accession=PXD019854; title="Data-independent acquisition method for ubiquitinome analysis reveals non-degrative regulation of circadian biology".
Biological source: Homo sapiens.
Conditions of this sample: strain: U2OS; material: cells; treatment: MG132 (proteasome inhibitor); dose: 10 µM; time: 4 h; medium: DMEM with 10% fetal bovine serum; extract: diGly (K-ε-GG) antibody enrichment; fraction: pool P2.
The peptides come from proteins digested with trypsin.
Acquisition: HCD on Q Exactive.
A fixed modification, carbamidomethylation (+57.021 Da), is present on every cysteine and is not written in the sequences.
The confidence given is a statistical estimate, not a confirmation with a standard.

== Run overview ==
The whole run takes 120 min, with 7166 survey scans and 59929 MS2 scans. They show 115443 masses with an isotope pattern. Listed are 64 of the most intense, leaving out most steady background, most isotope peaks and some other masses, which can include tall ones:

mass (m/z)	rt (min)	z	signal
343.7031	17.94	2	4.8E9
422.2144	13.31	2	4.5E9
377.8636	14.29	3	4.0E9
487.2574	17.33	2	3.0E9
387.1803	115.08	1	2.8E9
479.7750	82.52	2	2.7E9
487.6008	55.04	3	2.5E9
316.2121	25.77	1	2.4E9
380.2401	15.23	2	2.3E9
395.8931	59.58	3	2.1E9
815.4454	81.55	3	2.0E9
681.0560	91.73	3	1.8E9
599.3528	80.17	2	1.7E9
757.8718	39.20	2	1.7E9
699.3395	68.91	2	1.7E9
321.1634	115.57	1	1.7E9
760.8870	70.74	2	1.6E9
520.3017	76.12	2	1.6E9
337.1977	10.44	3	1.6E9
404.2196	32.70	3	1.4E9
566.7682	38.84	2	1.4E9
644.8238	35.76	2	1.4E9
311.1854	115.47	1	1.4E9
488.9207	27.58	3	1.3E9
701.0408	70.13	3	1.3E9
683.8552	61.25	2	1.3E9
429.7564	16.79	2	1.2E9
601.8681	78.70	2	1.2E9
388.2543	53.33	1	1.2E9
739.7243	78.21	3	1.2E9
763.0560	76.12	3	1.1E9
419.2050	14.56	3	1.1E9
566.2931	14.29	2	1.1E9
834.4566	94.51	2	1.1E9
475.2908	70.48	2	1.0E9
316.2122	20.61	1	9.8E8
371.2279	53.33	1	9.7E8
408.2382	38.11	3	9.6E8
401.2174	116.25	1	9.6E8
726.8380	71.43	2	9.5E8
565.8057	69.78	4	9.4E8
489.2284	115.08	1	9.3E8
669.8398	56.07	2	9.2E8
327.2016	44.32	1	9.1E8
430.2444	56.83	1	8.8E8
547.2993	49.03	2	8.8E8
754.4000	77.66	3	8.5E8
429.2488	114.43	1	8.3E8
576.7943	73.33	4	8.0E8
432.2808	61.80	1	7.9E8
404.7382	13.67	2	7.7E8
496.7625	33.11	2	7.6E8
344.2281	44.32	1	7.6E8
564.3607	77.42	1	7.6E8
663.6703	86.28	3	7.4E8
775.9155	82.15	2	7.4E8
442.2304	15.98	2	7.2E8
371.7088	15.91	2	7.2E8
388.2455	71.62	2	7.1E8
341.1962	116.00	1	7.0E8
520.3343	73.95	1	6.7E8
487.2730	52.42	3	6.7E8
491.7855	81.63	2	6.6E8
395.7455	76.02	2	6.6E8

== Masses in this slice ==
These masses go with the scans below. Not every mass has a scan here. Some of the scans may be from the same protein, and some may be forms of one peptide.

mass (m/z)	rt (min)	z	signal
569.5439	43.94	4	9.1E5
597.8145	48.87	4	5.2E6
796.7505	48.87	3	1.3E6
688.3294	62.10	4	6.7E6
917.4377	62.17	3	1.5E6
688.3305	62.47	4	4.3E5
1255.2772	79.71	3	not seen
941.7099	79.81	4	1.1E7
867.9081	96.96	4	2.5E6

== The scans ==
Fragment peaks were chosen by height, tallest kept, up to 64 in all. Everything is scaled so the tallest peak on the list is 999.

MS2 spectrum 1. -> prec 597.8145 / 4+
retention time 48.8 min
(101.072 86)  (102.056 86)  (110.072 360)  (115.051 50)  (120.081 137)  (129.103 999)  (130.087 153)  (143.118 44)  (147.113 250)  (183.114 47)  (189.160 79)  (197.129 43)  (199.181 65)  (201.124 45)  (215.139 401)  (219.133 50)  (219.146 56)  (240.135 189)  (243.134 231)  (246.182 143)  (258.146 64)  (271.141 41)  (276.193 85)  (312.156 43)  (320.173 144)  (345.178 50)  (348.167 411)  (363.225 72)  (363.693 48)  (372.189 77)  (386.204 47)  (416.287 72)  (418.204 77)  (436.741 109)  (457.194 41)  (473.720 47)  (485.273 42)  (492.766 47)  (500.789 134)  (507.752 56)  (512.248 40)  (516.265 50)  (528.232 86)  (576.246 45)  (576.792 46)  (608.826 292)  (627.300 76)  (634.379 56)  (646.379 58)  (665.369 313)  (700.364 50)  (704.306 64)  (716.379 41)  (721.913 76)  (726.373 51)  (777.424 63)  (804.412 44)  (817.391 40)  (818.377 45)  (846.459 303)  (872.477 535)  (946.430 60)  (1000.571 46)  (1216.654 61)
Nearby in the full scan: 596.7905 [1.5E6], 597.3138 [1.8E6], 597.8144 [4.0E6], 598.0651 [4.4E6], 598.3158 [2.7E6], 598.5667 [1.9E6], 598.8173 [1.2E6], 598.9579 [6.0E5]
Suggested sequence: IEK(gg)EGM(ox)QLISEKPETEAVVK - confident
From: Spectrin beta chain, non-erythrocytic 1 (SPTBN1, Q01082)
Labelled peaks: 101.072 imm Q | 102.056 imm E | 129.103 y1-H2O | 130.087 y1-NH3 | 147.113 y1 | 183.114 internal IS-H2O | 201.124 internal IS | 215.139 a2 | 240.135 internal EK-H2O | 243.134 b2 | 246.182 y2 | 258.146 internal EK | 345.178 internal SEK | 372.189 internal EK(gg) | 416.287 y4 | 436.741 y8++ | 457.194 internal PETE | 473.720 b7++ | 485.273 b3 | 500.789 y9++ | 528.232 internal PETEA | 576.246 internal K(gg)EGM(ox) | 608.826 y11++ | 627.300 internal PETEAV | 646.379 y6 | 665.369 y12++ | 721.913 y13++ | 777.424 y14-NH3++ | 818.377 b6 | 872.477 y8 | 946.430 b7 | 1000.571 y9 | 1216.654 y11

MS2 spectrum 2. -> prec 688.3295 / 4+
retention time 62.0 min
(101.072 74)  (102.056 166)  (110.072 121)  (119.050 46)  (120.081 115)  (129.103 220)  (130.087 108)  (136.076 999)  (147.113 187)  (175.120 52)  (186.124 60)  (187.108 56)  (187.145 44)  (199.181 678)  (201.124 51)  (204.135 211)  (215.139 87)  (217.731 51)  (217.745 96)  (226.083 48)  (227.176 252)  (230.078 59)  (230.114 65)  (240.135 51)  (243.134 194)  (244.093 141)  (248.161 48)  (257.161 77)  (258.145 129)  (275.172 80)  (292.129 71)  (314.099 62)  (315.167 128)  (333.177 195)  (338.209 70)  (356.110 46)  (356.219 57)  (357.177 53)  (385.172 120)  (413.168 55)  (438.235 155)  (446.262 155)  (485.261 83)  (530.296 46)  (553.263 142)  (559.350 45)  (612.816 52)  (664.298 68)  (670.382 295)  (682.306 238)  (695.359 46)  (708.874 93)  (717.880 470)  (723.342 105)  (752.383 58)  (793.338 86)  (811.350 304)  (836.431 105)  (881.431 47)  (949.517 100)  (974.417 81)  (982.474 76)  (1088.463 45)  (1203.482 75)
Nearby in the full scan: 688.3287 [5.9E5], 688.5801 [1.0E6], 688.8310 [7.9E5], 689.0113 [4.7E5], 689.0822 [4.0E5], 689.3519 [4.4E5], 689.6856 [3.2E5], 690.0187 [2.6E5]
Suggested sequence: LLTQHENIK(gg)NEIDNYEEDYQK - confident
From: Spectrin beta chain, non-erythrocytic 1 (SPTBN1, Q01082)
Labelled peaks: 101.072 imm Q | 102.056 imm E | 110.072 imm H | 129.103 y1-H2O | 130.087 y1-NH3 | 136.076 imm Y | 147.113 y1 | 187.145 internal LT-CO | 199.181 a2 | 215.139 internal LT | 226.083 internal EN-H2O | 227.176 b2 | 230.078 internal DN | 230.114 internal TQ | 243.134 internal EI | 244.093 internal EN | 257.161 y2-H2O | 258.145 y2-NH3 | 275.172 y2 | 292.129 internal YQ | 357.177 internal ENI | 438.235 y3 | 553.263 y4 | 664.298 y5-H2O | 682.306 y5 | 708.874 b11-H2O++ | 717.880 b11++ | 793.338 y6-H2O | 811.350 y6 | 836.431 b7 | 949.517 b8 | 974.417 y7 | 1088.463 y8 | 1203.482 y9

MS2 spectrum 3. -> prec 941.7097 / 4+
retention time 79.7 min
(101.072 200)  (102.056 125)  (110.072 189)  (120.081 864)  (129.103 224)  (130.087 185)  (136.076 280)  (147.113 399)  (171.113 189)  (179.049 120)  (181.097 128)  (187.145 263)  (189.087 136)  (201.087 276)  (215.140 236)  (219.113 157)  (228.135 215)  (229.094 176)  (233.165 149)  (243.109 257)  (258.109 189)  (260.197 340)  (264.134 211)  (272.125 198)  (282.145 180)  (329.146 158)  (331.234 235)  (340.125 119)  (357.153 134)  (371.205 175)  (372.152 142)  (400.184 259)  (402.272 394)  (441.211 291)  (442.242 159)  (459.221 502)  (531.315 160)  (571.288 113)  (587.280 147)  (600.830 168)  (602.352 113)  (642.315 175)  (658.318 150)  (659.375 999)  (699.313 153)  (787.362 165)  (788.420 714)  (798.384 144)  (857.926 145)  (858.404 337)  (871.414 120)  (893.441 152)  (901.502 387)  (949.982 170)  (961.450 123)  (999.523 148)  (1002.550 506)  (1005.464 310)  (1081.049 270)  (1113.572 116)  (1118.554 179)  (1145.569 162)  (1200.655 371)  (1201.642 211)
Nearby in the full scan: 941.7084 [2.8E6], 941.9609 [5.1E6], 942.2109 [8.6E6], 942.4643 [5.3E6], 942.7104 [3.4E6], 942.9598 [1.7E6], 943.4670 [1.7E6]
Suggested sequence: DTK(gg)QAEAFLNNQEYVLAHTEM(ox)PTTLEGAEAAIK - confident
From: Spectrin beta chain, non-erythrocytic 1 (SPTBN1, Q01082)
Labelled peaks: 101.072 imm Q | 102.056 imm E | 110.072 imm H | 120.081 imm F | 129.103 y1-H2O | 130.087 y1-NH3 | 136.076 imm Y | 147.113 y1 | 187.145 internal TL-CO | 189.087 a2 | 201.087 internal AE | 215.140 internal TL | 219.113 internal AF | 228.135 internal LN | 229.094 internal NN | 243.109 internal NQ | 258.109 internal QE | 260.197 y2 | 272.125 internal AEA | 329.146 internal QAE | 331.234 y3 | 357.153 internal NNQ | 371.205 internal K(gg)Q | 372.152 internal NQE | 400.184 internal QAEA | 402.272 y4 | 441.211 b3-H2O | 442.242 internal K(gg)QA | 459.221 b3 | 531.315 y5 | 571.288 internal K(gg)QAE | 587.280 b4 | 600.830 y12++ | 602.352 y6 | 658.318 b5 | 659.375 y7 | 787.362 b6 | 788.420 y8 | 857.926 y16++ | 858.404 b7 | 893.441 y17++ | 901.502 y9 | 949.982 y18++ | 999.523 y19++ | 1002.550 y10 | 1005.464 b8 | 1081.049 y20++ | 1113.572 y21-CH4SO++ | 1118.554 b9 | 1145.569 y21++ | 1200.655 y12

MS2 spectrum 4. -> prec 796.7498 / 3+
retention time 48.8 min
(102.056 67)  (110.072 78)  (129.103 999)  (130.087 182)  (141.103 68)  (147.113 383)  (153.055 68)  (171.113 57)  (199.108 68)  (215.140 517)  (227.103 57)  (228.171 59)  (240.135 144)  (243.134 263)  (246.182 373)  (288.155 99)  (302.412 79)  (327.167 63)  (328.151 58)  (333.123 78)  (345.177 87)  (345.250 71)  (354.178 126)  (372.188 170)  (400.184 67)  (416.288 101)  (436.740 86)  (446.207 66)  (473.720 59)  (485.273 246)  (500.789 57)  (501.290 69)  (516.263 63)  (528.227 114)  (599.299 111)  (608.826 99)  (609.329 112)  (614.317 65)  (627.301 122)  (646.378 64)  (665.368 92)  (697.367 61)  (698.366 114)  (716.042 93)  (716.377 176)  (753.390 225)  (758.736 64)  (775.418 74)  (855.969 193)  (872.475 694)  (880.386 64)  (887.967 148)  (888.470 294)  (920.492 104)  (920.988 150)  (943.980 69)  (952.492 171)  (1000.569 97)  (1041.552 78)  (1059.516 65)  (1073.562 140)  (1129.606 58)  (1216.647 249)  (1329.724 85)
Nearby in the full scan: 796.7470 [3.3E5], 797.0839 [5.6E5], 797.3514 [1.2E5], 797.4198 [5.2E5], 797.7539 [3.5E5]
Same neutral mass as scan 1, at another charge and at about the same time. Shared peaks include that scan's y6, y8, y8++, y9, y9++, y11, y11++ and y12++.
Suggested sequence: IEK(gg)EGM(ox)QLISEKPETEAVVK - confident
From: Spectrin beta chain, non-erythrocytic 1 (SPTBN1, Q01082)
Labelled peaks: 102.056 imm E | 129.103 y1-H2O | 130.087 y1-NH3 | 147.113 y1 | 171.113 internal AV | 199.108 internal PE-CO | 215.140 a2 | 227.103 internal PE | 228.171 y2-H2O | 243.134 b2 | 246.182 y2 | 327.167 b5-H2O++ | 328.151 internal PET | 333.123 internal GM(ox)Q | 345.177 internal SEK | 345.250 y3 | 354.178 internal EK(gg)-H2O | 372.188 internal EK(gg) | 416.288 y4 | 436.740 y8++ | 446.207 internal GM(ox)QL | 473.720 b7++ | 485.273 b3 | 500.789 y9++ | 501.290 y9++ isotope | 608.826 y11++ | 609.329 y11++ isotope | 614.317 b4 | 627.301 internal PETEAV | 646.378 y6 | 665.368 y12++ | 716.042 y18+++ | 716.377 y18+++ isotope | 775.418 y7 | 855.969 y16-CH4SO++ | 872.475 y8 | 887.967 y16++ | 888.470 y16++ isotope | 920.492 y17-CH4SO++ | 920.988 y17-CH4SO++ isotope | 943.980 y17-NH3++ | 952.492 y17++ | 1000.569 y9 | 1041.552 y18-CH4SO++ | 1059.516 b8 | 1073.562 y18++ | 1129.606 y10 | 1216.647 y11 | 1329.724 y12

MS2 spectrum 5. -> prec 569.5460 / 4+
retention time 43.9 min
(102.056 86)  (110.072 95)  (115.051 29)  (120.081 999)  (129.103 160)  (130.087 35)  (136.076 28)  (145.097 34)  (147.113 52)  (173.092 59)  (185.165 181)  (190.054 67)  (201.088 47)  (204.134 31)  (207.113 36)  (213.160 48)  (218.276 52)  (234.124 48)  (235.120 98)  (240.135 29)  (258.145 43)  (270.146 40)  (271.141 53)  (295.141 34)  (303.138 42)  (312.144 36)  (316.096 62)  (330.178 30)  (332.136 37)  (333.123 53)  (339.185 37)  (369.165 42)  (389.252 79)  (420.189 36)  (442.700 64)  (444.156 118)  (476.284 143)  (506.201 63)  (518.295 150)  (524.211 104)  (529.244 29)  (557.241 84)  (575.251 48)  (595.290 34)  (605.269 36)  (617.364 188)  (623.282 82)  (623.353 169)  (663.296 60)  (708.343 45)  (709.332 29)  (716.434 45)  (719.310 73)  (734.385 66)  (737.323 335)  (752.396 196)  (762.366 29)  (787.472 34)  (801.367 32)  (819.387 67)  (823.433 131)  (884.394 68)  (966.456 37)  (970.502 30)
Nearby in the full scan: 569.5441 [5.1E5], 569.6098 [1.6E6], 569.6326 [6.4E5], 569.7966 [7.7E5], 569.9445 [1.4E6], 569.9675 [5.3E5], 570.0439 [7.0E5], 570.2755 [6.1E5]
Suggested sequence: EGM(ox)QLISEKPETEAVVK(gg)EK - probable
From: Spectrin beta chain, non-erythrocytic 1 (SPTBN1, Q01082)
Labelled peaks: 102.056 a1 | 129.103 y1-H2O | 130.087 y1-NH3 | 147.113 y1 | 258.145 y2-H2O | 316.096 b3-H2O | 444.156 b4-H2O | 518.295 y3 | 557.241 b5-H2O | 575.251 b5 | 617.364 y4 | 716.434 y5 | 787.472 y6

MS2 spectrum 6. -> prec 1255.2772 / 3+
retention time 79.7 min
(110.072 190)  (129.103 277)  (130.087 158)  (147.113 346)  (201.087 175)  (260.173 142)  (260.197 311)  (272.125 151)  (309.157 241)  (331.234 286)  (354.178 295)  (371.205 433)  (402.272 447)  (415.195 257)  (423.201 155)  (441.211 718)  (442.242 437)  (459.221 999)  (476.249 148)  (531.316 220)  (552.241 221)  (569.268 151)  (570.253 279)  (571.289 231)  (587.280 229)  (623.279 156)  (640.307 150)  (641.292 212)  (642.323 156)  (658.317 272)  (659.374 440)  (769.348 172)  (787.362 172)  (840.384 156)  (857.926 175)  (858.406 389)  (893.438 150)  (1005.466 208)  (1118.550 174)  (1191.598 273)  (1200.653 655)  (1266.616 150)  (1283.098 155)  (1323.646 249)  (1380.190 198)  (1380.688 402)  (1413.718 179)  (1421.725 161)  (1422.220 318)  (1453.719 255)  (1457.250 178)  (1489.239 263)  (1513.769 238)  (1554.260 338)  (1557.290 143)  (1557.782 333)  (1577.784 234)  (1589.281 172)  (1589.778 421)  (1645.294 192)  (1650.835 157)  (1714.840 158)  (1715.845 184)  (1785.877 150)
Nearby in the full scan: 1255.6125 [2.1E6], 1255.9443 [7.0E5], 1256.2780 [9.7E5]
Same neutral mass as scan 3, in a different charge state and at about the same time. The peaks in common include scan 3's y2, y3, y4, y5, y7, y12, y16++ and y17++.
Suggested sequence: DTK(gg)QAEAFLNNQEYVLAHTEM(ox)PTTLEGAEAAIK - confident
From: Spectrin beta chain, non-erythrocytic 1 (SPTBN1, Q01082)
Labelled peaks: 110.072 imm H | 129.103 y1-H2O | 130.087 y1-NH3 | 147.113 y1 | 201.087 internal AE | 260.197 y2 | 272.125 internal AEA | 331.234 y3 | 371.205 internal K(gg)Q | 402.272 y4 | 441.211 b3-H2O | 442.242 internal K(gg)QA | 459.221 b3 | 531.316 y5 | 569.268 b4-H2O | 570.253 b4-NH3 | 571.289 internal K(gg)QAE | 587.280 b4 | 640.307 b5-H2O | 641.292 b5-NH3 | 658.317 b5 | 659.374 y7 | 769.348 b6-H2O | 787.362 b6 | 840.384 b7-H2O | 857.926 y16++ | 858.406 b7 | 893.438 y17++ | 1005.466 b8 | 1118.550 b9 | 1200.653 y12 | 1266.616 y23++ | 1323.646 y24++ | 1380.190 y25++ | 1380.688 y25++ isotope | 1421.725 y26-CH4SO++ | 1422.220 y26-CH4SO++ isotope | 1453.719 y26++ | 1489.239 y27++ | 1557.290 y29-CH4SO++ | 1557.782 y29-CH4SO++ isotope | 1577.784 y15 | 1589.281 y29++ | 1589.778 y29++ isotope | 1650.835 y16-CH4SO | 1714.840 y16 | 1715.845 y16 isotope | 1785.877 y17

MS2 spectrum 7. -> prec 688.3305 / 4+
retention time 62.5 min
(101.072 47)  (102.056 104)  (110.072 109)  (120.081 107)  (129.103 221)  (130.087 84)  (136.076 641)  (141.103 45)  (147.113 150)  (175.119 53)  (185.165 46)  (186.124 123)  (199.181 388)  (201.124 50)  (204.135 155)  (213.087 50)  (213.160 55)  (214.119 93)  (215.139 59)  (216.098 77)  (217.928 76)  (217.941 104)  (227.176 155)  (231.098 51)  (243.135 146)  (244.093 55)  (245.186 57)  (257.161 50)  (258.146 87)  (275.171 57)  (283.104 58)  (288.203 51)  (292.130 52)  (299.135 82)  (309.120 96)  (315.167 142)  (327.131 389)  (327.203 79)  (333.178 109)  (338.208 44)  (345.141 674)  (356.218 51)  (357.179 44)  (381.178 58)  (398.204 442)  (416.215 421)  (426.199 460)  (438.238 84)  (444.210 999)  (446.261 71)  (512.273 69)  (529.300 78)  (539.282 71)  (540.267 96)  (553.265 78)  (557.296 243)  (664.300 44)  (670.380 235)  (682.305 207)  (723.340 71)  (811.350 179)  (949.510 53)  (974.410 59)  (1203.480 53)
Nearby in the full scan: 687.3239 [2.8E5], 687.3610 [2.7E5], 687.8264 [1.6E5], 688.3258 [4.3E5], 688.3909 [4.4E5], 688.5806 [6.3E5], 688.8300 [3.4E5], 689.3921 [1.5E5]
The same precursor as scan 2. Recurring here: that scan's y1, y2, y3, y4, y5, y6, y7 and y9.
Suggested sequence: LLTQHENIK(gg)NEIDNYEEDYQK - confident
From: Spectrin beta chain, non-erythrocytic 1 (SPTBN1, Q01082)
Labelled peaks: 101.072 imm Q | 102.056 imm E | 110.072 imm H | 129.103 y1-H2O | 130.087 y1-NH3 | 136.076 imm Y | 147.113 y1 | 199.181 a2 | 227.176 b2 | 257.161 y2-H2O | 258.146 y2-NH3 | 275.171 y2 | 357.179 internal ENI | 438.238 y3 | 553.265 y4 | 664.300 y5-H2O | 682.305 y5 | 811.350 y6 | 949.510 b8 | 974.410 y7 | 1203.480 y9

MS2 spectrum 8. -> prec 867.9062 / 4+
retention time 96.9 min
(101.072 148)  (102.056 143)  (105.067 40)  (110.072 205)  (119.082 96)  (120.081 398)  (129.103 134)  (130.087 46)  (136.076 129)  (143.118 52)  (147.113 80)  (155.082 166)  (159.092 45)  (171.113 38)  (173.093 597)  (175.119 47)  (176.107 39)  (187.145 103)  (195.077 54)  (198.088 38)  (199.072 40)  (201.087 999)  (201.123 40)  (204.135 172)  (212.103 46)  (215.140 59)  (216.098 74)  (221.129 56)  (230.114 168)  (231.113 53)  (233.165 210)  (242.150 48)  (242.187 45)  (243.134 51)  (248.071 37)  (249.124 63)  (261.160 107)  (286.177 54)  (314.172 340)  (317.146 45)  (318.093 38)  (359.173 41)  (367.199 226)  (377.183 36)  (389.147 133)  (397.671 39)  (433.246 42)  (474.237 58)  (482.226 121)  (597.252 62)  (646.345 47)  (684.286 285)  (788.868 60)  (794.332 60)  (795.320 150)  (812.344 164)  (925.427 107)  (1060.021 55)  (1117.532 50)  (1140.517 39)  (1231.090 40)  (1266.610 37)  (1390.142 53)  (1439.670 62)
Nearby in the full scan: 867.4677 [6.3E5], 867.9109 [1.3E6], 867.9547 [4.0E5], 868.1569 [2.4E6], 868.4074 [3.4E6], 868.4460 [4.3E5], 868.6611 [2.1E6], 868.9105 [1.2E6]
Suggested sequence: AELFTQSCADLDK(gg)WLHGLESQIQSDDYGK - confident
From: Spectrin beta chain, non-erythrocytic 1 (SPTBN1, Q01082)
Labelled peaks: 101.072 imm Q | 102.056 imm E | 110.072 imm H | 120.081 imm F | 129.103 y1-H2O | 130.087 y1-NH3 | 136.076 imm Y | 143.118 internal GL-CO | 147.113 y1 | 159.092 imm W | 171.113 internal GL | 173.093 a2 | 198.088 internal QS-H2O | 201.087 b2 | 204.135 y2 | 212.103 internal TQ-H2O | 215.140 internal EL-CO | 216.098 internal QS | 221.129 internal FT-CO | 230.114 internal TQ | 231.113 internal FT-H2O | 233.165 internal LF-CO | 242.150 internal QI | 243.134 internal EL | 248.071 internal SC | 249.124 internal FT | 261.160 internal LF | 286.177 a3 | 314.172 b3 | 317.146 internal TQS | 318.093 internal SDD | 359.173 internal FTQ-H2O | 367.199 y3 | 377.183 internal FTQ | 397.671 y7-H2O++ | 482.226 y4 | 597.252 y5 | 684.286 y6 | 788.868 y14++ | 794.332 y7-H2O | 795.320 y7-NH3 | 812.344 y7 | 925.427 y8 | 1140.517 y10 | 1231.090 y20++ | 1266.610 y21++ | 1390.142 y23++ | 1439.670 y13

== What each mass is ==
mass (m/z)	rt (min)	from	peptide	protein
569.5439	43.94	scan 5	EGM(ox)QLISEKPETEAVVK(gg)EK	SPTBN1
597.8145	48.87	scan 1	IEK(gg)EGM(ox)QLISEKPETEAVVK	SPTBN1
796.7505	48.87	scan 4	IEK(gg)EGM(ox)QLISEKPETEAVVK	SPTBN1
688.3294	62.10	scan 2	LLTQHENIK(gg)NEIDNYEEDYQK	SPTBN1
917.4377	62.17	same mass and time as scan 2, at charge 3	LLTQHENIK(gg)NEIDNYEEDYQK	SPTBN1
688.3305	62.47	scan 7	LLTQHENIK(gg)NEIDNYEEDYQK	SPTBN1
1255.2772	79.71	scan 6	DTK(gg)QAEAFLNNQEYVLAHTEM(ox)PTTLEGAEAAIK	SPTBN1
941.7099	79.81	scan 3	DTK(gg)QAEAFLNNQEYVLAHTEM(ox)PTTLEGAEAAIK	SPTBN1
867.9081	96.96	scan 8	AELFTQSCADLDK(gg)WLHGLESQIQSDDYGK	SPTBN1

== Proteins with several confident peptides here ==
- Scans 1, 2, 3, 4, 5, 6, 7 and 8: 5 peptides of Spectrin beta chain, non-erythrocytic 1 (SPTBN1, Q01082). These scans cover residues 1100-1120, 1177-1209, 1333-1354 and 1382-1410 of its 2364 residues.